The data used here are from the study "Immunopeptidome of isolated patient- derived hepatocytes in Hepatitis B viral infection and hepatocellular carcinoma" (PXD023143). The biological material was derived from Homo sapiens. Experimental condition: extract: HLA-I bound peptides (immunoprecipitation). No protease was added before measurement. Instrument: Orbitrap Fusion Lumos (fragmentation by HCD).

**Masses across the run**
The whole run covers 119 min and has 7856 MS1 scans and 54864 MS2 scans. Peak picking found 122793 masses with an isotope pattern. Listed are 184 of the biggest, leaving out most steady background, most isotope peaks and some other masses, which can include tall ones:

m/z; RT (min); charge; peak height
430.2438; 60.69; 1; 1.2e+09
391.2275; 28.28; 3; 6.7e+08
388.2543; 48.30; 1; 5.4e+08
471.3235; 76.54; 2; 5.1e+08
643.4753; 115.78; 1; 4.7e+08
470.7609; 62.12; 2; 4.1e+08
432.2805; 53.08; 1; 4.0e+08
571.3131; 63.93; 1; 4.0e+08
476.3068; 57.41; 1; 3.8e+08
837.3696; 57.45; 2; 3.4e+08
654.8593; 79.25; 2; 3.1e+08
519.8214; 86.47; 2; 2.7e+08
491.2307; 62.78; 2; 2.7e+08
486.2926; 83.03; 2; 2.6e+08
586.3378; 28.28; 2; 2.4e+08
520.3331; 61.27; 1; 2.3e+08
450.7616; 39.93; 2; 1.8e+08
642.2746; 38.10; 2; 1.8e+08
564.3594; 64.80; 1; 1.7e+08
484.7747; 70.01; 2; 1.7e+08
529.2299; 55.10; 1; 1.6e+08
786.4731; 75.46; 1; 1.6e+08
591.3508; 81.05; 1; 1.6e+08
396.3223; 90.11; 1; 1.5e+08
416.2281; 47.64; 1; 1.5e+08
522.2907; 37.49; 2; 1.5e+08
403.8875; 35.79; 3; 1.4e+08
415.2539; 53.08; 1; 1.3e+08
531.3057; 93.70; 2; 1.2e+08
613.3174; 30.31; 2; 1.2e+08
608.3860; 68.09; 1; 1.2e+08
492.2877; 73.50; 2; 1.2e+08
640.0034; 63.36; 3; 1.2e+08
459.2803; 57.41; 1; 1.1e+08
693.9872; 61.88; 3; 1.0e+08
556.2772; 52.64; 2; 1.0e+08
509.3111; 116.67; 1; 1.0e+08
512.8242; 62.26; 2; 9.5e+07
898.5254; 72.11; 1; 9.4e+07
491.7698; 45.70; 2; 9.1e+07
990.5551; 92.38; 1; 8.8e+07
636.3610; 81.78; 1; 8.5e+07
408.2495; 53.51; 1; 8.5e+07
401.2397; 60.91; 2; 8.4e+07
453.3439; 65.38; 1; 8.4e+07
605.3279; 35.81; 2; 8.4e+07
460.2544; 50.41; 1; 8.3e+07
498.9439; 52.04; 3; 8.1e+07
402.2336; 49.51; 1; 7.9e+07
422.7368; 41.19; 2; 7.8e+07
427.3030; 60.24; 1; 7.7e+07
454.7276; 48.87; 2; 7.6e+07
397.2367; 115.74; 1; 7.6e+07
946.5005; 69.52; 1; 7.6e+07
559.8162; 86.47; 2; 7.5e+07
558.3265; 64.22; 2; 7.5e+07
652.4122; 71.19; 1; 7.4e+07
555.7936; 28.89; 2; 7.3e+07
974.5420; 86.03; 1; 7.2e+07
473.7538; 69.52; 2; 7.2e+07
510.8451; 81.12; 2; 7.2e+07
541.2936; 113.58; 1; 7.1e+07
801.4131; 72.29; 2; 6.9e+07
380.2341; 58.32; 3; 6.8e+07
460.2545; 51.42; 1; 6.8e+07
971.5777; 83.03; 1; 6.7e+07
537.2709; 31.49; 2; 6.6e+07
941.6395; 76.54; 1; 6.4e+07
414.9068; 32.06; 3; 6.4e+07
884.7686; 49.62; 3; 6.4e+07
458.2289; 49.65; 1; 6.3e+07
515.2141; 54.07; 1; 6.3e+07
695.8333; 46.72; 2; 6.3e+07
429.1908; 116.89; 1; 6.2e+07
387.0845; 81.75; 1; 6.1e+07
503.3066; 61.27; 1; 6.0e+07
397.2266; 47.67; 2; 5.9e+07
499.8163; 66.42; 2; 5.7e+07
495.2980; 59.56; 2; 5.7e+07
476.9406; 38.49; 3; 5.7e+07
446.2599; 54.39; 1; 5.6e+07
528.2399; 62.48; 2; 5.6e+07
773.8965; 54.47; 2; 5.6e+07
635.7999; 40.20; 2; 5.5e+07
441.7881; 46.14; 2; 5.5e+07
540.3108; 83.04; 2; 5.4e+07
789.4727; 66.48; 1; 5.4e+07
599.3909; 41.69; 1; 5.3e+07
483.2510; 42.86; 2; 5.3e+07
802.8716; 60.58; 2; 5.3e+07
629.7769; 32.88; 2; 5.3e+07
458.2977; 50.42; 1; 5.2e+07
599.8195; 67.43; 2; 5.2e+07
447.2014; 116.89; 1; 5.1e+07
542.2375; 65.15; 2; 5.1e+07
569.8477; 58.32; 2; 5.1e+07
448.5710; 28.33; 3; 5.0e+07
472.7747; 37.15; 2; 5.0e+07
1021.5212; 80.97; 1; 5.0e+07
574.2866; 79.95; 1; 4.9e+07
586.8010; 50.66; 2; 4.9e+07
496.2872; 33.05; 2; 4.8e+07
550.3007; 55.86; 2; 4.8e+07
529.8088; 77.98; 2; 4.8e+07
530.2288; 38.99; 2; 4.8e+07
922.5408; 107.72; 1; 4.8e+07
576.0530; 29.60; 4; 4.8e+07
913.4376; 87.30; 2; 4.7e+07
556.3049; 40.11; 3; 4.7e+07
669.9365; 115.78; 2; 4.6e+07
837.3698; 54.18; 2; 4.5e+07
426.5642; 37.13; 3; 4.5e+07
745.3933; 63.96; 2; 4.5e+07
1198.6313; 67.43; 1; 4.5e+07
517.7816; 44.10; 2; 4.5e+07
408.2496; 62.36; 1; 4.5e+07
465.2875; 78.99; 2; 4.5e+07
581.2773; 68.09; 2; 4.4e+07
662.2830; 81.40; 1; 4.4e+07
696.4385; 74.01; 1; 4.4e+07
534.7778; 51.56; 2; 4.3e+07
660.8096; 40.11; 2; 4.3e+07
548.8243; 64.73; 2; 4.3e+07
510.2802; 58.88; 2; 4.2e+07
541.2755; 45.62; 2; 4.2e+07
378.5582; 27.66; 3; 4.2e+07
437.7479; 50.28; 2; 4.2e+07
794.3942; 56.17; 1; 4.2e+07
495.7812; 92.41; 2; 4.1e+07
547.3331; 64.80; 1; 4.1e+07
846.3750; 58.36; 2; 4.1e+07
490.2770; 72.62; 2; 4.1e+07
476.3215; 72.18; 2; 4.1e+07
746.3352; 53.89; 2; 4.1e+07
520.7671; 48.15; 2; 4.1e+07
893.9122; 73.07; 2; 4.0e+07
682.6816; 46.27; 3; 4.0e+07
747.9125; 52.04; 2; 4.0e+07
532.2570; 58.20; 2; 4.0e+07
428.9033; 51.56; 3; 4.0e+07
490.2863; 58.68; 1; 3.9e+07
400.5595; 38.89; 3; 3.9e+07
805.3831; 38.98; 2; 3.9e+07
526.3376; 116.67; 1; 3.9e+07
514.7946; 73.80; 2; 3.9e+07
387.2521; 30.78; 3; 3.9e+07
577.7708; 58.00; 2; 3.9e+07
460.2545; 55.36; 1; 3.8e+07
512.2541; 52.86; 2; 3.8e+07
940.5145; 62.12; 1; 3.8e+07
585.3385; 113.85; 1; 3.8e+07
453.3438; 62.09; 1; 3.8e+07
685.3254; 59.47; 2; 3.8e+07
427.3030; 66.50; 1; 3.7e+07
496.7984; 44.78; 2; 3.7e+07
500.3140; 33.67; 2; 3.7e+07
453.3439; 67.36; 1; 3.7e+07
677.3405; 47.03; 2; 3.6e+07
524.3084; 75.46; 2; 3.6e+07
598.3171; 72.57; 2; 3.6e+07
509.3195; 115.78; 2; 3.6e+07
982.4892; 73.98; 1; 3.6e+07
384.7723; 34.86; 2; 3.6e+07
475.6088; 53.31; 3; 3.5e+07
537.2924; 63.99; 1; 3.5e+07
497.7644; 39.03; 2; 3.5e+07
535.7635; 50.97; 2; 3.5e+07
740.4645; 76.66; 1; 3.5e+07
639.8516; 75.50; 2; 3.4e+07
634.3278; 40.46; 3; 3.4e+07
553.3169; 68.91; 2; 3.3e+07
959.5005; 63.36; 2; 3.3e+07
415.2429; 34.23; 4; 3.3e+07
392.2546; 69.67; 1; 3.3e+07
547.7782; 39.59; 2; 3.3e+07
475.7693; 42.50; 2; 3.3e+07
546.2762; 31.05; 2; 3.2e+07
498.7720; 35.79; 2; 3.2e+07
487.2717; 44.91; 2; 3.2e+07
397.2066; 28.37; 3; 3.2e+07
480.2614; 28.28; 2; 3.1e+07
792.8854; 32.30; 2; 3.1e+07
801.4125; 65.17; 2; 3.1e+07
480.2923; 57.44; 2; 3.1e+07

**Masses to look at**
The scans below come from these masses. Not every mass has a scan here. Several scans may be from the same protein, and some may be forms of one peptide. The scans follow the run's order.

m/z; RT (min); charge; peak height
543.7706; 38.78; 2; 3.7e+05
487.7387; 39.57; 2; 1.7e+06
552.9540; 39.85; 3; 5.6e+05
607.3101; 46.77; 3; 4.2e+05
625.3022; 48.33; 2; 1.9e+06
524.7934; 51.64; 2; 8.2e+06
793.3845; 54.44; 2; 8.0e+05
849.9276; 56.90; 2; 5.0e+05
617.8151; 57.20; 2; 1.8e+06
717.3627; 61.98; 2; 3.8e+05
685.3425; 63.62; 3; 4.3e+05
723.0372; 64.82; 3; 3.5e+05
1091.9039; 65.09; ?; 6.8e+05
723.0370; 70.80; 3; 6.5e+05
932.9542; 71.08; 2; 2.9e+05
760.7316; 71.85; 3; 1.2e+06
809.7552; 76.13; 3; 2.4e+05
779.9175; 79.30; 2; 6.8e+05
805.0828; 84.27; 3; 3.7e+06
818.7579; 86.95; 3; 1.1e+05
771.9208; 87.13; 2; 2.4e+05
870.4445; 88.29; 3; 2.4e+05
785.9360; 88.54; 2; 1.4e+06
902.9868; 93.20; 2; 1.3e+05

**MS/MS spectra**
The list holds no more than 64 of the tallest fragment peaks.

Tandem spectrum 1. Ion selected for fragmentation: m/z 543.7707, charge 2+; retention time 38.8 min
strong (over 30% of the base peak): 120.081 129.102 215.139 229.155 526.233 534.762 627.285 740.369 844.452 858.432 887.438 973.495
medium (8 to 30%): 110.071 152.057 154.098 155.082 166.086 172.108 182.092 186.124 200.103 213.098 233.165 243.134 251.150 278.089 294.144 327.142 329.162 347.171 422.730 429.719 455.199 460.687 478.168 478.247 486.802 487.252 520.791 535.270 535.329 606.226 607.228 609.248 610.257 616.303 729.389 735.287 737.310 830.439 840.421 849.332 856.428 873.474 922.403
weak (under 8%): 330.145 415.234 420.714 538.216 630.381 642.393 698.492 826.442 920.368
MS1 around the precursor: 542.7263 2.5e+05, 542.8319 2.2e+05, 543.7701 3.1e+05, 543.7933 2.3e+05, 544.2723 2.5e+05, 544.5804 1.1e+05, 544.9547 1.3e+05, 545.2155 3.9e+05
Interpretation: QAFITAQNHG
Match confidence: secure
Source protein: Carbamoyl-phosphate synthase [ammonia], mitochondrial (CPS1, P31327)
Peak identities:
y6: 627.285
imm(F): 120.081
precursor-H2O++: 534.762
y8: 887.438
y5: 526.233
y7: 740.369
b3: 347.171
b2: 200.103
imm(H): 110.071
y6-NH3: 610.257
b2-H2O: 182.092
a2: 172.108
y2: 213.098
y3: 327.142
b3-H2O: 329.162
b8-H2O: 856.428
y4: 455.199
b3-NH3: 330.145
Likely also present: LESDRKEPL/2 at m/z 543.79, with y2 229.155, b2 243.134, y5 642.393, b6 729.389, y7 844.452, b7 858.432, y8 973.495

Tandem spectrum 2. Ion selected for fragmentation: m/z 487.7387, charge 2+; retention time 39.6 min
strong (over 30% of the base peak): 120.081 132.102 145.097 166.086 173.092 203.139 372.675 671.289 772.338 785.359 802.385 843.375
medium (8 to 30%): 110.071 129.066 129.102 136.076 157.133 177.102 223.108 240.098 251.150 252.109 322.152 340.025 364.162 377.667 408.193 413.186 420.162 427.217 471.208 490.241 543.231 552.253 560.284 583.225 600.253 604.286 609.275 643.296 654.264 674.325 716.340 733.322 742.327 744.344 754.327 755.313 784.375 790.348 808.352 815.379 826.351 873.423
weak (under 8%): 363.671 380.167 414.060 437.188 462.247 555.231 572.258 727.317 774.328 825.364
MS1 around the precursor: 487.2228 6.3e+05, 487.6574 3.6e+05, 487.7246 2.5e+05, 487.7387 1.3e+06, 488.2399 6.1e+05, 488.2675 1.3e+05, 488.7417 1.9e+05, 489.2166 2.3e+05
Interpretation: TAQNHGYAL
Match confidence: secure
Source protein: Carbamoyl-phosphate synthase [ammonia], mitochondrial (CPS1, P31327)
Peak identities:
a2: 145.097
b7: 772.338
b8: 843.375
y1: 132.102
b2: 173.092
y2: 203.139
y7-NH3: 785.359
y7: 802.385
b6: 609.275
a7: 744.344
y8: 873.423
imm(Y): 136.076
b7-NH3: 755.313
NH internal: 252.109
b7-H2O: 754.327
y5: 560.284
imm(H): 110.071
y6: 674.325
a8: 815.379
b8-H2O++: 413.186
b8-NH3: 826.351
b5: 552.253
b7-H2O++: 377.667
QNH internal: 380.167
b8-H2O: 825.364
QNHG internal: 437.188

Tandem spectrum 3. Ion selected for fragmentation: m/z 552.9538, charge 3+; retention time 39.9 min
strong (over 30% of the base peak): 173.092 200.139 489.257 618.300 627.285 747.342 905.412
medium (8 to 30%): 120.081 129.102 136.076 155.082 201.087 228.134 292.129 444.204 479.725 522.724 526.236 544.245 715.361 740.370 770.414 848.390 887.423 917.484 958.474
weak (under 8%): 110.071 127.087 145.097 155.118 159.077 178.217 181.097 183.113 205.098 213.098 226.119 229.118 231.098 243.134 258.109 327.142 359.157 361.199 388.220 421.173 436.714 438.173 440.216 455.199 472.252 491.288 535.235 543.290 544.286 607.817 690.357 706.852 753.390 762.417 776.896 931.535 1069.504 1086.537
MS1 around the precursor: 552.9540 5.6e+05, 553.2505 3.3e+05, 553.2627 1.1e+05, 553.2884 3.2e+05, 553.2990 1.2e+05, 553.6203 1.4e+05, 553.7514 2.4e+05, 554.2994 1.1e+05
Relative to scan 1, this peptide measures about 570.31 Da heavier. Shared peaks include scan 1's y2, y3, y4, y5, y6 and y7. Moved by the same mass: scan 1's b2 to 770.414 (b7 here), b3 to 917.484 (b8 here).
Interpretation: NITNKQAFITAQNHG
Match confidence: secure
Source protein: Carbamoyl-phosphate synthase [ammonia], mitochondrial (CPS1, P31327)
Peak identities:
a2: 200.139
y6: 627.285
y7: 740.370
y5: 526.236
imm(F): 120.081
b7: 770.414
b8: 917.484
y9: 958.474
b2: 228.134
y13++: 715.361
y2: 213.098
imm(H): 110.071
y3: 327.142
y4: 455.199
y4-NH3: 438.173
y13-NH3++: 706.852
y10: 1086.537
TNKQ internal: 472.252
y10-NH3: 1069.504
b7-NH3: 753.390
y11++: 607.817
Likely also present: AEGTEEGARW/2 at m/z 553.25, with b2 201.087, y1 205.098, b3 258.109, b4 359.157, y2 361.199, y4 489.257, y5 618.300, y6 747.342, y7 848.390, y8 905.412

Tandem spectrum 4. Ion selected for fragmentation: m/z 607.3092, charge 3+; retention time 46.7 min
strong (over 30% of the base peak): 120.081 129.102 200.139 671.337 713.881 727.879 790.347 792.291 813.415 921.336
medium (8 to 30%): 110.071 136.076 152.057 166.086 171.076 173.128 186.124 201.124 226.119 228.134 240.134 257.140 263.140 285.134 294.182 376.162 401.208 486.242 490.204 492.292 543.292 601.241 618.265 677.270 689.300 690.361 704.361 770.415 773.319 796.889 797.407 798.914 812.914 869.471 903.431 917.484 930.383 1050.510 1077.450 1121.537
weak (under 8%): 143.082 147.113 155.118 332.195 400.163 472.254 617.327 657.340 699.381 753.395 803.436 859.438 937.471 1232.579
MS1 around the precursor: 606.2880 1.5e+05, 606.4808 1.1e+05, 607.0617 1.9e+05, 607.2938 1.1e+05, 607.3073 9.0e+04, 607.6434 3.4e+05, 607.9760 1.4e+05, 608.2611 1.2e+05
Against scan 3, the neutral mass is about 163.07 Da heavier. The peaks in common include scan 3's b2, b7 and b8. Moved by the same mass: scan 3's y2 to 376.162 (y3 here), y3 to 490.204 (y4 here), y4 to 618.265 (y5 here), y5 to 689.300 (y6 here), y6 to 790.347 (y7 here).
Interpretation: NITNKQAFITAQNHGY
Match confidence: secure
Source protein: Carbamoyl-phosphate synthase [ammonia], mitochondrial (CPS1, P31327)
Peak identities:
y7: 790.347
a2: 200.139
b13-H2O++: 713.881
imm(F): 120.081
y8: 903.431
y6: 689.300
imm(H): 110.071
b7: 770.415
b8: 917.484
y3: 376.162
b2: 228.134
y5: 618.265
y10: 1121.537
y14++: 796.889
imm(Y): 136.076
y4: 490.204
y7-NH3: 773.319
y5-NH3: 601.241
AFI internal: 332.195
TNKQ internal: 472.254
b7-NH3: 753.395
b6: 699.381
b12-NH3++: 657.340
y11-NH3: 1232.579
Likely also present: HFDYNDEKF/2 at m/z 607.76, with y1 166.086, b2 285.134, y2 294.182, b3 400.163, b5 677.270, b6 792.291, b7 921.336, y7 930.383, y8 1077.450

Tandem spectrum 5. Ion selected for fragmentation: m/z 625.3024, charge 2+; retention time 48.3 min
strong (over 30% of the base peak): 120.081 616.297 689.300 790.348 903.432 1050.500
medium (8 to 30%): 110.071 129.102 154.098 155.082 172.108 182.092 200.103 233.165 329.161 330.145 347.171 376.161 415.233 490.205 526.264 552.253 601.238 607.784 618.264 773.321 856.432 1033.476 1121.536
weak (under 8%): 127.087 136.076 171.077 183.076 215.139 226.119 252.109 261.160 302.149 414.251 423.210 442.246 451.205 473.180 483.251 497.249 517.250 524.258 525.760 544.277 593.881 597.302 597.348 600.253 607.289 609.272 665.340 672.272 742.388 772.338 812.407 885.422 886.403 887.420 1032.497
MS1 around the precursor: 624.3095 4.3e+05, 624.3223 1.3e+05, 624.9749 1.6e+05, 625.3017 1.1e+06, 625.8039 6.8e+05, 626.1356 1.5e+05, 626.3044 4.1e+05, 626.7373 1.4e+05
Compared with scan 1, the neutral mass is about 163.06 Da heavier. The peaks in common include scan 1's b2 and b3. Shifted by that mass: scan 1's y2 to 376.161 (y3 here), y3 to 490.205 (y4 here), y4 to 618.264 (y5 here), y5 to 689.300 (y6 here), y6 to 790.348 (y7 here).
Interpretation: QAFITAQNHGY
Match confidence: secure
Source protein: Carbamoyl-phosphate synthase [ammonia], mitochondrial (CPS1, P31327)
Peak identities:
y7: 790.348
y9: 1050.500
precursor-H2O++: 616.297
y6: 689.300
y8: 903.432
imm(F): 120.081
b3: 347.171
b2: 200.103
y3: 376.161
b2-H2O: 182.092
a2: 172.108
y4: 490.205
b3-H2O: 329.161
y7-NH3: 773.321
FI-CO internal: 233.165
y5-NH3: 601.238
b3-NH3: 330.145
y5: 618.264
b8-H2O: 856.432
imm(H): 110.071
y10: 1121.536
y9-NH3: 1033.476
b5-NH3: 544.277
b4-H2O: 442.246
b2-NH3: 183.076
y7-H2O: 772.338
y8-NH3: 886.403
imm(Y): 136.076
b9-H2O++: 497.249
b7-H2O: 742.388
NH internal: 252.109
y6-NH3: 672.272
y4-NH3: 473.180
IT internal: 215.139
y9-H2O: 1032.497
y8-H2O: 885.422
FI internal: 261.160
AQNH internal: 451.205

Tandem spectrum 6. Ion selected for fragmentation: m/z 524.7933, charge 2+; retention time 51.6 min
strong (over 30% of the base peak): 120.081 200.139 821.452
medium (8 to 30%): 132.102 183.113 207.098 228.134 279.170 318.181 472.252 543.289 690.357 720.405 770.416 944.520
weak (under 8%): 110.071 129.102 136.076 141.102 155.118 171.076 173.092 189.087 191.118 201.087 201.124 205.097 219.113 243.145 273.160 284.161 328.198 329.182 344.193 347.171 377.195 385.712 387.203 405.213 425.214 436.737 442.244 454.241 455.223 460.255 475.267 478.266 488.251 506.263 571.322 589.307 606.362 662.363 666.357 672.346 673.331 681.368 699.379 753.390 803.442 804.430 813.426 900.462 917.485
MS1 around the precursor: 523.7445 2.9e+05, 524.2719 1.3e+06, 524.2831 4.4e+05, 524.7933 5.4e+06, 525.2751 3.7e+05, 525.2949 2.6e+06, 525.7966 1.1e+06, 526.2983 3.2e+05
Compared with scan 3, this peptide measures about 608.27 Da lighter. The peaks in common include scan 3's b2, b7 and b8. Shifted by that mass: that scan's y7 to 132.102 (y1 here), y10 to 478.266 (y4 here).
Interpretation: NITNKQAFI
Match confidence: secure
Source protein: Carbamoyl-phosphate synthase [ammonia], mitochondrial (CPS1, P31327)
Peak identities:
a2: 200.139
y7: 821.452
imm(F): 120.081
b7: 770.416
b2: 228.134
y2: 279.170
y1: 132.102
TNKQ internal: 472.252
y6: 720.405
b8: 917.485
b7-NH3: 753.390
b6: 699.379
y5: 606.362
y7-NH3: 804.430
KQAF internal: 475.267
y7-H2O: 803.442
TNK internal: 344.193
b3: 329.182
b8-NH3: 900.462
b6-H2O: 681.368
b7++: 385.712
y4: 478.266
b5: 571.322
NKQA internal: 442.244
KQA internal: 328.198
AF-CO internal: 191.118
b4-H2O: 425.214
AF internal: 219.113
y4-H2O: 460.255
QAF internal: 347.171
b7-NH3++: 377.195
NK internal: 243.145

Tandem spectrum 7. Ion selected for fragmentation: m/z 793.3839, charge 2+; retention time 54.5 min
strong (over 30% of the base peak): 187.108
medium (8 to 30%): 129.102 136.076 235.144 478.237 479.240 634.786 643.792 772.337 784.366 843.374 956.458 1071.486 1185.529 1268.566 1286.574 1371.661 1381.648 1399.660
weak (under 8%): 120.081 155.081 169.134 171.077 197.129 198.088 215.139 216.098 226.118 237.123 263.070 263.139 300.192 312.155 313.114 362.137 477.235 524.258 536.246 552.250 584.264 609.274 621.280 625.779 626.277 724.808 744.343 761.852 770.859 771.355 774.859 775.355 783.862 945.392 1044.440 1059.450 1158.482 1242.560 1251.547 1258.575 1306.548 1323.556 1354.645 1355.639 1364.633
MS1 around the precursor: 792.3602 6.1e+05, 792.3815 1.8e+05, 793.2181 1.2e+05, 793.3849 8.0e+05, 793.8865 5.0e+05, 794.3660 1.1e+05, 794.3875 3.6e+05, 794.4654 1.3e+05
Against scan 2, this peptide measures about 611.29 Da heavier. Recurring here: that scan's b5, b6, b7 and b8.
Interpretation: TAQNHGYALDNTLPA
Match confidence: secure
Source protein: Carbamoyl-phosphate synthase [ammonia], mitochondrial (CPS1, P31327)
Peak identities:
y2: 187.108
b13: 1399.660
b12-H2O: 1268.566
b10: 1071.486
b9: 956.458
b12-H2O++: 634.786
b8: 843.374
b13-H2O: 1381.648
b12: 1286.574
b7: 772.337
imm(Y): 136.076
b12++: 643.792
b11: 1185.529
a13: 1371.661
b6: 609.274
b5: 552.250
NT-H2O internal: 198.088
TL-H2O internal: 197.129
a7: 744.343
a12: 1258.575
b10++: 536.246
a5: 524.258
b2-H2O: 155.081
TL internal: 215.139
NT internal: 216.098
y3: 300.192
b11-H2O++: 584.264

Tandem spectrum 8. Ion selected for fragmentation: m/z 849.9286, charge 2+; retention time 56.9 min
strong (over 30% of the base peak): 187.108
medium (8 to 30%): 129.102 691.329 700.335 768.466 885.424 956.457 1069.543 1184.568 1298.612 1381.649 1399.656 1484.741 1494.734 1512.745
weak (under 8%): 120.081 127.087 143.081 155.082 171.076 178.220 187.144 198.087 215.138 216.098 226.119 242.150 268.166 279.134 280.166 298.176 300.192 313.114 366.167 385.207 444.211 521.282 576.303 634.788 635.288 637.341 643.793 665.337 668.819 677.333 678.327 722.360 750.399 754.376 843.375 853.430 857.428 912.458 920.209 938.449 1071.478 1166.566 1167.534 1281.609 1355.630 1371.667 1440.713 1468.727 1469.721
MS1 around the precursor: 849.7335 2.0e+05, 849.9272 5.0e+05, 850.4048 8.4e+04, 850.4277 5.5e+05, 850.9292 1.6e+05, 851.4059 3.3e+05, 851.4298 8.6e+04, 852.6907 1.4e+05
Compared with scan 7, this peptide measures about 113.09 Da heavier. Shared peaks include scan 7's y2 and y3. Shifted by that mass: scan 7's b5 to 665.337 (b6 here), b6 to 722.360 (b7 here), b7 to 885.424 (b8 here), b8 to 956.457 (b9 here), b9 to 1069.543 (b10 here).
Interpretation: ITAQNHGYALDNTLPA
Match confidence: secure
Source protein: Carbamoyl-phosphate synthase [ammonia], mitochondrial (CPS1, P31327)
Peak identities:
y2: 187.108
b9: 956.457
b14: 1512.745
b11: 1184.568
b13-H2O: 1381.649
b10: 1069.543
b14-H2O: 1494.734
b13: 1399.656
b13-H2O++: 691.329
b13++: 700.335
b8: 885.424
b12: 1298.612
a14: 1484.741
b2: 215.138
b6: 665.337
b11-NH3: 1167.534
NT internal: 216.098
b7: 722.360
a8: 857.428
b11-H2O: 1166.566
a13: 1371.667
NT-H2O internal: 198.087
b9-H2O: 938.449
a6: 637.341
LDNT internal: 444.211
b3-H2O: 268.166
a2: 187.144
y3: 300.192

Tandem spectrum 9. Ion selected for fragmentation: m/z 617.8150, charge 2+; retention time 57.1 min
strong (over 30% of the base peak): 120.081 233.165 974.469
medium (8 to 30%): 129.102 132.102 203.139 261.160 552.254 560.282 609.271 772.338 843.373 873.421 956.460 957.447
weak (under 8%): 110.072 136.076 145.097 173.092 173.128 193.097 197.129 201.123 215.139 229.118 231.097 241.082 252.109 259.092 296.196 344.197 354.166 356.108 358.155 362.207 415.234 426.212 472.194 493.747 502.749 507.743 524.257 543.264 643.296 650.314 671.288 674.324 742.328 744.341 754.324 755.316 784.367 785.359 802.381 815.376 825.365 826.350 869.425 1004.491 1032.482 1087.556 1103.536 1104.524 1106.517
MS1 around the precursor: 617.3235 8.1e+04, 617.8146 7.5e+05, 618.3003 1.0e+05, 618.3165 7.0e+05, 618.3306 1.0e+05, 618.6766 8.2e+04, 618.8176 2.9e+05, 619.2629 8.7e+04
Compared with scan 2, this peptide measures about 260.15 Da heavier. Recurring here: that scan's y1, y2, y5, y6, y7 and y8. Shifted by that mass: scan 2's b6 to 869.425 (b8 here), b7 to 1032.482 (b9 here), b8 to 1103.536 (b10 here).
Interpretation: FITAQNHGYAL
Match confidence: secure
Source protein: Carbamoyl-phosphate synthase [ammonia], mitochondrial (CPS1, P31327)
Peak identities:
a2: 233.165
y9: 974.469
imm(F): 120.081
b2: 261.160
y8: 873.421
y5: 560.282
y9-NH3: 957.447
y1: 132.102
y2: 203.139
y9-H2O: 956.460
y6: 674.324
y7-NH3: 785.359
imm(Y): 136.076
b9: 1032.482
b3: 362.207
y7: 802.381
y10: 1087.556
IT internal: 215.139
b3-H2O: 344.197
IT-H2O internal: 197.129
imm(H): 110.072
b10: 1103.536
b9-H2O++: 507.743
b10-H2O++: 543.264
TA-CO internal: 145.097
a9: 1004.491
b8: 869.425
b8-H2O++: 426.212
NH internal: 252.109
TA internal: 173.092
NHGY internal: 472.194
b4-H2O: 415.234

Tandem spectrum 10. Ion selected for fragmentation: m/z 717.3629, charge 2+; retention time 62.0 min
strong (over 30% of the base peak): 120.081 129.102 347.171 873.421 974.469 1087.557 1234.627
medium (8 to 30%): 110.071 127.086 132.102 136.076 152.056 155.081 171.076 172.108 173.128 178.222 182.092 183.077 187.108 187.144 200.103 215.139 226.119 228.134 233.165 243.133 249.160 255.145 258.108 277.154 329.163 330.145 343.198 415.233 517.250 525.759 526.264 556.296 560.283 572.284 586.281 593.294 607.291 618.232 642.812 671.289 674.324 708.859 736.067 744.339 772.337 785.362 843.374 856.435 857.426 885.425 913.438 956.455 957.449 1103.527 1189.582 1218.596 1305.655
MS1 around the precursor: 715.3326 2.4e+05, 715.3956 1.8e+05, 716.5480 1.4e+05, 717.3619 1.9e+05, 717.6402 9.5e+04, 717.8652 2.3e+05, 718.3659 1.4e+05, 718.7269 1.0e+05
Relative to scan 5, the neutral mass is about 184.12 Da heavier. Shared peaks include scan 5's b2 and b3. Moved by the same mass: scan 5's y3 to 560.283 (y5 here), y4 to 674.324 (y6 here), y6 to 873.421 (y8 here), y7 to 974.469 (y9 here), y8 to 1087.557 (y10 here).
Interpretation: QAFITAQNHGYAL
Match confidence: secure
Source protein: Carbamoyl-phosphate synthase [ammonia], mitochondrial (CPS1, P31327)
Peak identities:
y9: 974.469
imm(F): 120.081
b3: 347.171
y11: 1234.627
y8: 873.421
y10: 1087.557
imm(Y): 136.076
b2: 200.103
a2: 172.108
b10-H2O++ isotope: 526.264
b10-H2O++: 525.759
IT internal: 215.139
y5: 560.283
b2-H2O: 182.092
b11-H2O++: 607.291
b3-NH3: 330.145
imm(H): 110.071
y6: 674.324
y9-NH3: 957.449
b12-H2O++: 642.812
y9-H2O: 956.455
y12: 1305.655
IT-CO internal: 187.144
y7-NH3: 785.362
b8-H2O: 856.435
b3-H2O: 329.163
b2-NH3: 183.077
y1: 132.102

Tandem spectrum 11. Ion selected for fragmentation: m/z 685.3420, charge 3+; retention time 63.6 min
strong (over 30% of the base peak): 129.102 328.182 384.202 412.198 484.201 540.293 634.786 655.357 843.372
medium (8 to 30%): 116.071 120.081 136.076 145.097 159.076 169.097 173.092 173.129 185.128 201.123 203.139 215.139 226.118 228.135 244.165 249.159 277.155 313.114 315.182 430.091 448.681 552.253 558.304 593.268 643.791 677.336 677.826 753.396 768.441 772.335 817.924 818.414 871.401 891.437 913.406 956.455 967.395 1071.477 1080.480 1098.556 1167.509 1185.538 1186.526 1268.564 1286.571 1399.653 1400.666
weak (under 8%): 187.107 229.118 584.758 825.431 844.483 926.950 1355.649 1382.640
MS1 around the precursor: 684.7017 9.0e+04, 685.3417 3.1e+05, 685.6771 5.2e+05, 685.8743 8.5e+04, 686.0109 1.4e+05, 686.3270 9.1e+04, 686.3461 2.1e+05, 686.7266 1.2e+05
Compared with scan 7, the neutral mass is about 468.25 Da heavier. The peaks in common include scan 7's b7, b8, b9, b10, b11, b12, b12++ and b13. Shifted by that mass: scan 7's y2 to 655.357 (y6 here), y3 to 768.441 (y7 here).
Interpretation: TAQNHGYALDNTLPAGWKP
Match confidence: secure
Source protein: Carbamoyl-phosphate synthase [ammonia], mitochondrial (CPS1, P31327)
Peak identities:
y6: 655.357
PAGWK internal: 540.293
b8: 843.372
PAGW internal: 412.198
y6++: 328.182
b12-H2O++: 634.786
b10: 1071.477
b9: 956.455
y2: 244.165
b7: 772.335
b12++: 643.791
imm(Y): 136.076
b12-H2O: 1268.564
y1: 116.071
PAG internal: 226.118
LD-CO internal: 201.123
y7: 768.441
b13 isotope: 1400.666
b12: 1286.571
b13: 1399.653
a2: 145.097
b11: 1185.538
WK internal: 315.182
PA internal: 169.097
b11-H2O: 1167.509
y10: 1098.556
TL internal: 215.139
b11++: 593.268
y5: 558.304
AL internal: 185.128
b5: 552.253
b2: 173.092
b11-NH3++: 584.758
LD internal: 229.118
b13-NH3: 1382.640

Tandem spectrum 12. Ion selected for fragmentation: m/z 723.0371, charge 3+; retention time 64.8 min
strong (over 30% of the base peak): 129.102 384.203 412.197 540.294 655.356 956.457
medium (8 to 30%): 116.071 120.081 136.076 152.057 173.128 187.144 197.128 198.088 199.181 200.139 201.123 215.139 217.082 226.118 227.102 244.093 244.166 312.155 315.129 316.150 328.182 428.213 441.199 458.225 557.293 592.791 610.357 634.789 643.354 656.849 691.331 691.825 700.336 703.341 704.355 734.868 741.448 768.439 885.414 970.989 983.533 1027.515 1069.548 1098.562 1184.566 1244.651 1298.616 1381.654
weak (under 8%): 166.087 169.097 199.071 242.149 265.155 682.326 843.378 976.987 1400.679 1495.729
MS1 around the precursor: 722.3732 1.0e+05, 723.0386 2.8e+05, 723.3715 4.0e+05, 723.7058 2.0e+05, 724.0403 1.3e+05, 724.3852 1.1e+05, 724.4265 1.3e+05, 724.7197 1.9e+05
Relative to scan 11, the neutral mass is about 113.09 Da heavier. The peaks in common include that scan's y1, y2, y6, y6++, y7 and y10. Moved by the same mass: scan 11's b7 to 885.414 (b8 here), b8 to 956.457 (b9 here), b9 to 1069.548 (b10 here), b10 to 1184.566 (b11 here), b11 to 1298.616 (b12 here).
Interpretation: ITAQNHGYALDNTLPAGWKP
Match confidence: secure
Source protein: Carbamoyl-phosphate synthase [ammonia], mitochondrial (CPS1, P31327)
Peak identities:
y6: 655.356
PAGWK internal: 540.294
b9: 956.457
PAGW internal: 412.197
y6++: 328.182
b11: 1184.566
b10: 1069.548
b7-H2O: 704.355
PAG internal: 226.118
a2: 187.144
b8: 885.414
b13-NH3++: 691.825
b2: 215.139
y2: 244.166
b13-H2O++: 691.331
y7: 768.439
b11++: 592.791
b13++: 700.336
y1: 116.071
y10: 1098.562
imm(Y): 136.076
b12: 1298.616
y19++: 1027.515
b13-H2O: 1381.654
b2-H2O: 197.128
y9: 983.533
y18++: 976.987
PA internal: 169.097
b14-NH3: 1495.729

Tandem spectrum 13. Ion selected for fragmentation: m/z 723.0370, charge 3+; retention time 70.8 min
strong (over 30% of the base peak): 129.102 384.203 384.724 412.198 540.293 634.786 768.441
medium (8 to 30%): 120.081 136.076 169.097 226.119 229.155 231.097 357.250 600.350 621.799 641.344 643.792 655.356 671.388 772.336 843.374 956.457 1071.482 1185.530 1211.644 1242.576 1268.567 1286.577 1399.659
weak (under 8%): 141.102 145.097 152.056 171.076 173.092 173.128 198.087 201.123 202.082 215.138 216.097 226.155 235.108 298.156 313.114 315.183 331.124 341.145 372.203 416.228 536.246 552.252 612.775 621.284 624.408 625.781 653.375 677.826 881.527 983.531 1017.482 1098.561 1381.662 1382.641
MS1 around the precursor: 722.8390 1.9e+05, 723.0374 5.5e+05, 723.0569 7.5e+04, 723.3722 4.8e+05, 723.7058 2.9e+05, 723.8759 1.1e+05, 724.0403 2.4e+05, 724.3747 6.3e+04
Relative to scan 11, the neutral mass is about 113.09 Da heavier. Shared peaks include that scan's b7, b8, b9, b10, b11, b12, b12++ and b13. Shifted by that mass, divided by the ion's charge: scan 11's y1 to 229.155 (y2 here), y2 to 357.250 (y3 here), y5 to 671.388 (y6 here), y6 to 768.441 (y7 here), y6++ to 384.724 (y7++ here).
Interpretation: TAQNHGYALDNTLPAGWKPL
Match confidence: secure
Source protein: Carbamoyl-phosphate synthase [ammonia], mitochondrial (CPS1, P31327)
Peak identities:
y7: 768.441
y10-NH3++: 540.293
y7++: 384.724
PAGW internal: 412.198
b12-H2O++: 634.786
b8: 843.374
b10: 1071.482
y2: 229.155
b12++: 643.792
b12-H2O: 1268.567
b9: 956.457
PAG internal: 226.119
y3: 357.250
b12: 1286.577
b7: 772.336
imm(Y): 136.076
y6: 671.388
b13: 1399.659
b11: 1185.530
y5: 600.350
PA internal: 169.097
y11: 1211.644
DNT-H2O internal: 313.114
WK internal: 315.183
YA internal: 235.108
b13-NH3: 1382.641
b5: 552.252
b10++: 536.246
GWK internal: 372.203
NT-H2O internal: 198.087
PA-CO internal: 141.102
NT internal: 216.097
y8: 881.527
KP internal: 226.155
TL internal: 215.138
DNT internal: 331.124
a2: 145.097
b2: 173.092

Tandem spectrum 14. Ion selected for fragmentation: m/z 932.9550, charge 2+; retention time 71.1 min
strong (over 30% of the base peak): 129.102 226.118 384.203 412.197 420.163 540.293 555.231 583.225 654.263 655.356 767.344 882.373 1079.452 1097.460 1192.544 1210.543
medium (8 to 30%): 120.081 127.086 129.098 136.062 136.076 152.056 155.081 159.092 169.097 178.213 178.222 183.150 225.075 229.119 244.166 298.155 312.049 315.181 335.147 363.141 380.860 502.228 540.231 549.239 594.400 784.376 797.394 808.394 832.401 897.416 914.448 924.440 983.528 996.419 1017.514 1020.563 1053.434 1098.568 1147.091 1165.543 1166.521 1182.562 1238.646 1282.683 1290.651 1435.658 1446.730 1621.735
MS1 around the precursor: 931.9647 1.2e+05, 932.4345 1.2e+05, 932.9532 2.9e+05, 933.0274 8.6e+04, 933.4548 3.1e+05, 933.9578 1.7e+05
Compared with scan 11, this peptide measures about 189.11 Da lighter. The peaks in common include scan 11's y2, y6 and y10. Shifted by that mass: that scan's b5 to 363.141 (b3 here), b7 to 583.225 (b5 here), b8 to 654.263 (b6 here), b9 to 767.344 (b7 here), b10 to 882.373 (b8 here).
Interpretation: (pyro)-QNHGYALDNTLPAGWKP
Match confidence: secure
Source protein: Carbamoyl-phosphate synthase [ammonia], mitochondrial (CPS1, P31327)
Peak identities:
b6: 654.263
y6: 655.356
PAGWK internal: 540.293
b10: 1097.460
b11: 1210.543
b10-H2O: 1079.452
b4: 420.163
b5: 583.225
PAGW internal: 412.197
a5: 555.231
b8: 882.373
b7: 767.344
PAG internal: 226.118
b11-H2O: 1192.544
imm(W): 159.092
b9: 996.419
b3: 363.141
y2: 244.166
b14: 1435.658
WK internal: 315.181
imm(Y): 136.076
y12: 1282.683
a3: 335.147
y10: 1098.568
PA internal: 169.097
b10++: 549.239
b15: 1621.735
precursor-NH3++: 924.440
y9: 983.528
LD internal: 229.119
b10-H2O++: 540.231

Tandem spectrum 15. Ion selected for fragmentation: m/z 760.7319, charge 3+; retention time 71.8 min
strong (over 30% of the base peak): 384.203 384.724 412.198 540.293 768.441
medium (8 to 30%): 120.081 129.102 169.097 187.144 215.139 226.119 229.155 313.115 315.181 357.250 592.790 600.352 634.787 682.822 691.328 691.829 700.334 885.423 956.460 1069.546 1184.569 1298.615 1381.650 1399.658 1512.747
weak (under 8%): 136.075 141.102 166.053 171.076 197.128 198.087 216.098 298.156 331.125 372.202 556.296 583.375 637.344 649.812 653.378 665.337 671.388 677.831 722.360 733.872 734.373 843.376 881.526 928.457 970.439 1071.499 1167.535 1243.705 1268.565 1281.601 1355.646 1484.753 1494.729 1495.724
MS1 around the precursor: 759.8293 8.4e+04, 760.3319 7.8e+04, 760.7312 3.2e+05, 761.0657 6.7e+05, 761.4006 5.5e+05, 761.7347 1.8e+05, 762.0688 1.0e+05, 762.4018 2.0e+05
Relative to scan 12, this peptide measures about 113.08 Da heavier. Shared peaks include scan 12's b2, b8, b9, b10, b11, b11++, b12 and b13++. Moved by the same mass, divided by the ion's charge: that scan's y1 to 229.155 (y2 here), y2 to 357.250 (y3 here), y6 to 768.441 (y7 here), y6++ to 384.724 (y7++ here), y7 to 881.526 (y8 here).
Interpretation: ITAQNHGYALDNTLPAGWKPL
Match confidence: secure
Source protein: Carbamoyl-phosphate synthase [ammonia], mitochondrial (CPS1, P31327)
Peak identities:
y7: 768.441
y10-NH3++: 540.293
y7++: 384.724
PAGW internal: 412.198
y2: 229.155
b9: 956.460
b10: 1069.546
b13-H2O++ isotope: 691.829
b13-H2O++: 691.328
b11: 1184.569
b13++: 700.334
b13-H2O: 1381.650
b8: 885.423
y3: 357.250
PAG internal: 226.119
b13: 1399.658
b2: 215.139
b14: 1512.747
WK internal: 315.181
b11++: 592.790
DNT-H2O internal: 313.115
b12: 1298.615
y5: 600.352
PA internal: 169.097
a2: 187.144
y6: 671.388
b14-NH3: 1495.724
b12++: 649.812
b2-H2O: 197.128
PA-CO internal: 141.102
y8: 881.526
b6: 665.337
NT-H2O internal: 198.087
b14-H2O: 1494.729
NT internal: 216.098
imm(Y): 136.075
b11-NH3: 1167.535
DNT internal: 331.125
a14: 1484.753
b7: 722.360
GWK internal: 372.202
a6: 637.344

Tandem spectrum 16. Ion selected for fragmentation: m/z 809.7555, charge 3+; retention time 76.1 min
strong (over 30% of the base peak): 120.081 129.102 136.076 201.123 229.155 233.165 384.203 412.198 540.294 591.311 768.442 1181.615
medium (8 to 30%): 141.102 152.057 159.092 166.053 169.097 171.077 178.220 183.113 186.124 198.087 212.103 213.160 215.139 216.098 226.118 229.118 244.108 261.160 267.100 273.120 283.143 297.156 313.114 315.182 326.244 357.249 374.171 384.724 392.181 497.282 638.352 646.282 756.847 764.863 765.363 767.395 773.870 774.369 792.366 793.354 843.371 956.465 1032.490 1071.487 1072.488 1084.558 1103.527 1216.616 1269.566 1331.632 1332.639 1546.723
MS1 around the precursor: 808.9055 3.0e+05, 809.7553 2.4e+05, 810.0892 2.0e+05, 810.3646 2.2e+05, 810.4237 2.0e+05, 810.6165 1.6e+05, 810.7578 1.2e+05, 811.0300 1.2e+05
Compared with scan 15, this peptide measures about 147.07 Da heavier. The peaks in common include scan 15's y2, y3, y7 and y7++. Shifted by that mass: that scan's b8 to 1032.490 (b9 here), b9 to 1103.527 (b10 here), b10 to 1216.616 (b11 here), b11 to 1331.632 (b12 here), b13 to 1546.723 (b14 here).
Interpretation: FITAQNHGYALDNTLPAGWKPL
Match confidence: probable
Source protein: Carbamoyl-phosphate synthase [ammonia], mitochondrial (CPS1, P31327)
Peak identities:
y7: 768.442
imm(Y): 136.076
a2: 233.165
imm(F): 120.081
y10-NH3++: 540.294
LD-CO internal: 201.123
PAGW internal: 412.198
y2: 229.155
y7++: 384.724
b10: 1103.527
PAG internal: 226.118
LD internal: 229.118
b9: 1032.490
b11: 1216.616
b2: 261.160
y3: 357.249
PA internal: 169.097
b14-NH3++: 765.363
b14++ isotope: 774.369
PA-CO internal: 141.102
b12 isotope: 1332.639
b12: 1331.632
NT internal: 216.098
b14-H2O++: 764.863
b14++: 773.870
NT-H2O internal: 198.087
b14: 1546.723
imm(W): 159.092
WK internal: 315.182
GW internal: 244.108
IT internal: 215.139

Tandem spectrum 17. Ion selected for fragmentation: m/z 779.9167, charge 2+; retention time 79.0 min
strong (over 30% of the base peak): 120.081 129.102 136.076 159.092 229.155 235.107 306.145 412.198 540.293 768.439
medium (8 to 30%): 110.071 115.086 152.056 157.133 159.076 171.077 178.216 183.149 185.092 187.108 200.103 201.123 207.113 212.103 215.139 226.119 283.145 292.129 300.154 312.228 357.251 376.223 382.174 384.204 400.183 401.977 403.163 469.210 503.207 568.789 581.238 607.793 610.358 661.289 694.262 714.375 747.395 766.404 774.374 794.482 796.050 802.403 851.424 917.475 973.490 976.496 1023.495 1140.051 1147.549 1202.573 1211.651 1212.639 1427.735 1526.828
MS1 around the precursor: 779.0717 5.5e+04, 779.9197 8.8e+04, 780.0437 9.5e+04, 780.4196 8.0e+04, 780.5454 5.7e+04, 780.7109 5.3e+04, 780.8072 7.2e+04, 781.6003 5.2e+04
Relative to scan 13, the neutral mass is about 608.27 Da lighter. Recurring here: scan 13's y2, y3, y7 and y11. Moved by the same mass: that scan's b8 to 235.107 (b2 here).
Interpretation: YALDNTLPAGWKPL
Match confidence: probable
Source protein: Carbamoyl-phosphate synthase [ammonia], mitochondrial (CPS1, P31327)
Peak identities:
imm(Y): 136.076
y7: 768.439
y2: 229.155
y10-NH3++: 540.293
b2: 235.107
PAGW internal: 412.198
imm(W): 159.092
a2: 207.113
y3: 357.251
y11: 1211.651
b13: 1427.735
b7-NH3: 774.374
PAG internal: 226.119
b13++: 714.375
b6-NH3: 661.289
b11: 1202.573
ALD internal: 300.154

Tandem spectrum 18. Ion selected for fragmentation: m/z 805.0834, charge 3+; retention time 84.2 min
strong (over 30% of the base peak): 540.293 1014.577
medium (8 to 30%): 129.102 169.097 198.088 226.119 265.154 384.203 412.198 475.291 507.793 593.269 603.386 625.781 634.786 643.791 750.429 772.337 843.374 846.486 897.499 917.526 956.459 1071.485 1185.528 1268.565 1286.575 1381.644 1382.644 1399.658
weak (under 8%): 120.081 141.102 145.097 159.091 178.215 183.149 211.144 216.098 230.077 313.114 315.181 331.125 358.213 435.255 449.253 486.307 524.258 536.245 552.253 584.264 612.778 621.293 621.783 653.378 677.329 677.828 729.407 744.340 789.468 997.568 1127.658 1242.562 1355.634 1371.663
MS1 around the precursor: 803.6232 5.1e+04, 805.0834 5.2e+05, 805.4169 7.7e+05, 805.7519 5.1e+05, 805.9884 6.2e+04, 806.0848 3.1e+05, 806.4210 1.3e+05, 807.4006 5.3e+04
Relative to scan 13, the neutral mass is about 246.14 Da heavier. Shared peaks include that scan's b8, b9, b10, b10++, b11, b12, b12++ and b13. Shifted by that mass: scan 13's y2 to 475.291 (y4 here), y3 to 603.386 (y5 here), y5 to 846.486 (y7 here), y6 to 917.526 (y8 here), y7 to 1014.577 (y9 here).
Interpretation: TAQNHGYALDNTLPAGWKPLFV
Match confidence: secure
Source protein: Carbamoyl-phosphate synthase [ammonia], mitochondrial (CPS1, P31327)
Peak identities:
y9: 1014.577
PAGWK internal: 540.293
b12-H2O++: 634.786
PAGW internal: 412.198
b10: 1071.485
b8: 843.374
b9: 956.459
b12-H2O: 1268.565
y9++: 507.793
b12++: 643.791
y4: 475.291
b13: 1399.658
b12: 1286.575
b7: 772.337
y7: 846.486
PAG internal: 226.119
y5: 603.386
b11: 1185.528
y2: 265.154
b13-NH3: 1382.644
y8: 917.526
b13-H2O: 1381.644
PA internal: 169.097
NT-H2O internal: 198.088
b11++: 593.269
b10++: 536.245
PA-CO internal: 141.102
DNT-H2O internal: 313.114
b5: 552.253
imm(F): 120.081
PLF internal: 358.213
LP internal: 211.144
NT internal: 216.098
WK internal: 315.181
KPLF internal: 486.307
imm(W): 159.091
DN internal: 230.077
DNT internal: 331.125
a5: 524.258
a13: 1371.663
a7: 744.340
LP-CO internal: 183.149
y10: 1127.658
y6: 789.468
b11-H2O++: 584.264
a2: 145.097

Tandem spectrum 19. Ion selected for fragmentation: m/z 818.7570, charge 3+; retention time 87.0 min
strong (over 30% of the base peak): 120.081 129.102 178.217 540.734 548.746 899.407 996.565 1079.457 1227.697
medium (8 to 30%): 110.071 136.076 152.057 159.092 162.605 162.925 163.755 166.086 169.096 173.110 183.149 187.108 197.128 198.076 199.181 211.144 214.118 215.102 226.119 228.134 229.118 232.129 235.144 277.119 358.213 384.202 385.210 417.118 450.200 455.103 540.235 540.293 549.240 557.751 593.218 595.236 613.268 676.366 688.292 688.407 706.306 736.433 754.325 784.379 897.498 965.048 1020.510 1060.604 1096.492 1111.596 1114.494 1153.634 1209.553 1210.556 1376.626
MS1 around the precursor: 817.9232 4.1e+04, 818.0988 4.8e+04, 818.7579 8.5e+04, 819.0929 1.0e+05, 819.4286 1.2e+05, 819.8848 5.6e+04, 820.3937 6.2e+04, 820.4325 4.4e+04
Interpretation: QNHGYALDNTLPAGWKPLFVNV
Match confidence: probable
Source protein: Carbamoyl-phosphate synthase [ammonia], mitochondrial (CPS1, P31327)
Peak identities:
y11: 1227.697
imm(F): 120.081
b10-H2O++: 548.746
b8: 899.407
imm(Y): 136.076
b11-NH3: 1210.556
b10++: 557.751
b10-H2O: 1096.492
y6: 688.407
b10-NH3++: 549.240
PAGWK internal: 540.293
b11-H2O: 1209.553
b10: 1114.494
y2-NH3: 215.102
PLF internal: 358.213
PAG internal: 226.119
y2: 232.129
b7: 784.379
imm(W): 159.092
y2-H2O: 214.118
imm(H): 110.071
b8++: 450.200

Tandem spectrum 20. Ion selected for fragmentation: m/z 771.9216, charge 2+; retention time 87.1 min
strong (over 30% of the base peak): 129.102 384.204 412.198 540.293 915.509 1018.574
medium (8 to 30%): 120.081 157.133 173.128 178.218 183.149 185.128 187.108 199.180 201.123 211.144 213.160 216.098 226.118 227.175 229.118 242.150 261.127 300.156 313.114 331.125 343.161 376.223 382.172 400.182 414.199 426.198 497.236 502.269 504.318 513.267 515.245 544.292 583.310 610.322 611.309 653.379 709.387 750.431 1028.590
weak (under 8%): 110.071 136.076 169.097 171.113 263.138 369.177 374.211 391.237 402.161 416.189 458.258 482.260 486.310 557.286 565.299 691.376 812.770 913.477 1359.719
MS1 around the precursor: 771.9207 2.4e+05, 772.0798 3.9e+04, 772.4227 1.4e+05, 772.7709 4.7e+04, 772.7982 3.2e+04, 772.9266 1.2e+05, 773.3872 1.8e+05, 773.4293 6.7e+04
Interpretation: ALDNTLPAGWKPLF
Match confidence: secure
Source protein: Carbamoyl-phosphate synthase [ammonia], mitochondrial (CPS1, P31327)
Peak identities:
y8: 915.509
PAGWK internal: 540.293
PAGW internal: 412.198
y4: 504.318
b4: 414.199
b5: 515.245
imm(F): 120.081
y3: 376.223
b6-H2O: 610.322
a2: 157.133
b5-H2O: 497.236
b2: 185.128
y9: 1028.590
PAG internal: 226.118
b3: 300.156
b6-NH3: 611.309
DNT-H2O internal: 313.114
DNT internal: 331.125
LDN internal: 343.161
y8++: 458.258
y4-H2O: 486.310

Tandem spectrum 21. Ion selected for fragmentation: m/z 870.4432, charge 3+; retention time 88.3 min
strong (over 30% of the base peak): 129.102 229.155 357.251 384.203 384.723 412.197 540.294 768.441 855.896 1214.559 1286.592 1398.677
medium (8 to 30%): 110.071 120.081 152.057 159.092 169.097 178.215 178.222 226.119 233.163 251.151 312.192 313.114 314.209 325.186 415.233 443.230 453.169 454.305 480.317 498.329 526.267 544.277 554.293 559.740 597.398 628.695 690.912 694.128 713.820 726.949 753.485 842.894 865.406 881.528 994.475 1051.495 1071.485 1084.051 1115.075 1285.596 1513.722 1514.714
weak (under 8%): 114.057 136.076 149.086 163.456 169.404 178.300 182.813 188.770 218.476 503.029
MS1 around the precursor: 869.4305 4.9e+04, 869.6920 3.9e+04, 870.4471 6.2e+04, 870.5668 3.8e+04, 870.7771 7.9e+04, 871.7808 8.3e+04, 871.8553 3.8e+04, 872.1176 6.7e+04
Relative to scan 16, this peptide measures about 182.06 Da heavier. Recurring here: that scan's y2, y3, y7 and y7++. Moved by the same mass: scan 16's b2 to 443.230 (b4 here), b9 to 1214.559 (b11 here), b10 to 1285.596 (b12 here), b11 to 1398.677 (b13 here), b12 to 1513.722 (b14 here).
Interpretation: (pyro)-QAFITAQNHGYALDNTLPAGWKPL
Match confidence: secure
Source protein: Carbamoyl-phosphate synthase [ammonia], mitochondrial (CPS1, P31327)
Peak identities:
y7: 768.441
y10-NH3++: 540.294
y2: 229.155
PAGW internal: 412.197
y7++: 384.723
b12 isotope: 1286.592
b16-H2O++: 855.896
y3: 357.251
b11: 1214.559
b13: 1398.677
imm(F): 120.081
b12: 1285.596
b5: 544.277
PAG internal: 226.119
a4: 415.233
PA internal: 169.097
b14 isotope: 1514.714
y20++: 1084.051
TLP internal: 312.192
b5-H2O: 526.267
b10: 1051.495
b14: 1513.722
imm(W): 159.092
y8: 881.528
b9: 994.475
imm(H): 110.071
b4: 443.230
imm(Y): 136.076

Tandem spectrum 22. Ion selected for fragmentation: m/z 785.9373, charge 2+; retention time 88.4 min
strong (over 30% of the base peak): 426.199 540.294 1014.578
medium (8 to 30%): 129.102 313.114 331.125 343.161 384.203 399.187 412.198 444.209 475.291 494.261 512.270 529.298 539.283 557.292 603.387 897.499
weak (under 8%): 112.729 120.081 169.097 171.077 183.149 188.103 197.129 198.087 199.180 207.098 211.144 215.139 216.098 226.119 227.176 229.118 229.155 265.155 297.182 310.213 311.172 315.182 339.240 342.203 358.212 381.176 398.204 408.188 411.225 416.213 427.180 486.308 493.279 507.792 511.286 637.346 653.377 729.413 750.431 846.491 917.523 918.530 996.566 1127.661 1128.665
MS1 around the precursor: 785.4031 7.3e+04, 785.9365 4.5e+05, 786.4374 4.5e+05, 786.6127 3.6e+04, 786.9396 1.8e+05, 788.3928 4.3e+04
Compared with scan 18, this peptide measures about 842.37 Da lighter. Shared peaks include scan 18's y2, y4, y5, y7, y8, y9, y9++ and y10. Shifted by that mass: scan 18's b10 to 229.118 (b2 here), b11 to 343.161 (b3 here), b12 to 444.209 (b4 here), b13 to 557.292 (b5 here).
Interpretation: LDNTLPAGWKPLFV
Match confidence: secure
Source protein: Carbamoyl-phosphate synthase [ammonia], mitochondrial (CPS1, P31327)
Peak identities:
y9: 1014.578
PAGWK internal: 540.294
b4-H2O: 426.199
PAGW internal: 412.198
b4: 444.209
y5: 603.387
b5-H2O: 539.283
DNT-H2O internal: 313.114
DNT internal: 331.125
b5: 557.292
y4: 475.291
a5: 529.298
b3: 343.161
PAG internal: 226.119
NT-H2O internal: 198.087
y2: 265.155
NT internal: 216.098
b2: 229.118
imm(F): 120.081
LP internal: 211.144
y7: 846.491
a4: 416.213
y9++: 507.792
y10 isotope: 1128.665
PLF internal: 358.212
LP-CO internal: 183.149
WK internal: 315.182
y10: 1127.661
TL internal: 215.139
PA internal: 169.097
NT-CO internal: 188.103
KPLF internal: 486.308
y8 isotope: 918.530
y8: 917.523
b4-NH3: 427.180
KPL internal: 339.240
PAGWKP internal: 637.346
TL-H2O internal: 197.129

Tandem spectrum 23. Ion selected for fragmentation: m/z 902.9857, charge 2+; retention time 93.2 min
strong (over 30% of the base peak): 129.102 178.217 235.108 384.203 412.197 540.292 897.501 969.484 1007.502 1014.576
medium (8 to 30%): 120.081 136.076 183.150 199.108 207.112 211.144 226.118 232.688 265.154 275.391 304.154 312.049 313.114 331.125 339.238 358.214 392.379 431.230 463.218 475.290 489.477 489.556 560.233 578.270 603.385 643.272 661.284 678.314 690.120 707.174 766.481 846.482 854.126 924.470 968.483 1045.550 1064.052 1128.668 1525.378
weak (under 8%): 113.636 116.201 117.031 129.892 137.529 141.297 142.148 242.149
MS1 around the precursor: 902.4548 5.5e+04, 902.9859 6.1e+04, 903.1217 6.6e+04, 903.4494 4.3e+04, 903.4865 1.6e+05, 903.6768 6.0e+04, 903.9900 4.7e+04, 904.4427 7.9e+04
Relative to scan 22, this peptide measures about 234.10 Da heavier. Shared peaks include that scan's y2, y4, y5, y7 and y9. Moved by the same mass: that scan's b2 to 463.218 (b4 here), b4 to 678.314 (b6 here).
Interpretation: YALDNTLPAGWKPLFV
Match confidence: secure
Source protein: Carbamoyl-phosphate synthase [ammonia], mitochondrial (CPS1, P31327)
Peak identities:
y9: 1014.576
PAGWK internal: 540.292
PAGW internal: 412.197
b2: 235.108
imm(F): 120.081
imm(Y): 136.076
a2: 207.112
y2: 265.154
PAG internal: 226.118
y5: 603.385
b6: 678.314
b4: 463.218
PLF internal: 358.214
y4: 475.290
b5-NH3: 560.233
y7: 846.482
b6-NH3: 661.284
DNT internal: 331.125
DNT-H2O internal: 313.114
KPL internal: 339.238

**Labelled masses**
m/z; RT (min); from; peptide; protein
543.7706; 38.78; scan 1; QAFITAQNHG; CPS1
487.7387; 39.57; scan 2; TAQNHGYAL; CPS1
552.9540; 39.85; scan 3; NITNKQAFITAQNHG; CPS1
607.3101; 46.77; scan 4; NITNKQAFITAQNHGY; CPS1
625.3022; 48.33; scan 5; QAFITAQNHGY; CPS1
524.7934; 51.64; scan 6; NITNKQAFI; CPS1
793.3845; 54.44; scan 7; TAQNHGYALDNTLPA; CPS1
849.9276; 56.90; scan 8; ITAQNHGYALDNTLPA; CPS1
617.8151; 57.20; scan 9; FITAQNHGYAL; CPS1
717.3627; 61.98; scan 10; QAFITAQNHGYAL; CPS1
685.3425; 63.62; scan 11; TAQNHGYALDNTLPAGWKP; CPS1
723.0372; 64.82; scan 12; ITAQNHGYALDNTLPAGWKP; CPS1
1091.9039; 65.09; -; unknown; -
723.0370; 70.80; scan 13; TAQNHGYALDNTLPAGWKPL; CPS1
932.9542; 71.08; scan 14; (pyro)-QNHGYALDNTLPAGWKP; CPS1
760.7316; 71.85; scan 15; ITAQNHGYALDNTLPAGWKPL; CPS1
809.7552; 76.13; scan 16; FITAQNHGYALDNTLPAGWKPL; CPS1
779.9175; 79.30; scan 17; YALDNTLPAGWKPL; CPS1
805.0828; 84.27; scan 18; TAQNHGYALDNTLPAGWKPLFV; CPS1
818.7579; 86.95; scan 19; QNHGYALDNTLPAGWKPLFVNV; CPS1
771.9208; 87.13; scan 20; ALDNTLPAGWKPLF; CPS1
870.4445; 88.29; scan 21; (pyro)-QAFITAQNHGYALDNTLPAGWKPL; CPS1
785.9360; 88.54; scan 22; LDNTLPAGWKPLFV; CPS1
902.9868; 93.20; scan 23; YALDNTLPAGWKPLFV; CPS1

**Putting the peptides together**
- Scans 1, 2, 3, 4, 5, 6, 7, 8, 9, 10, 11, 12, 13, 14, 15, 16, 17, 18, 19, 20, 21, 22 and 23: 23 peptides of Carbamoyl-phosphate synthase [ammonia], mitochondrial (CPS1, P31327). These scans cover residues 324-356 of its 1500 residues.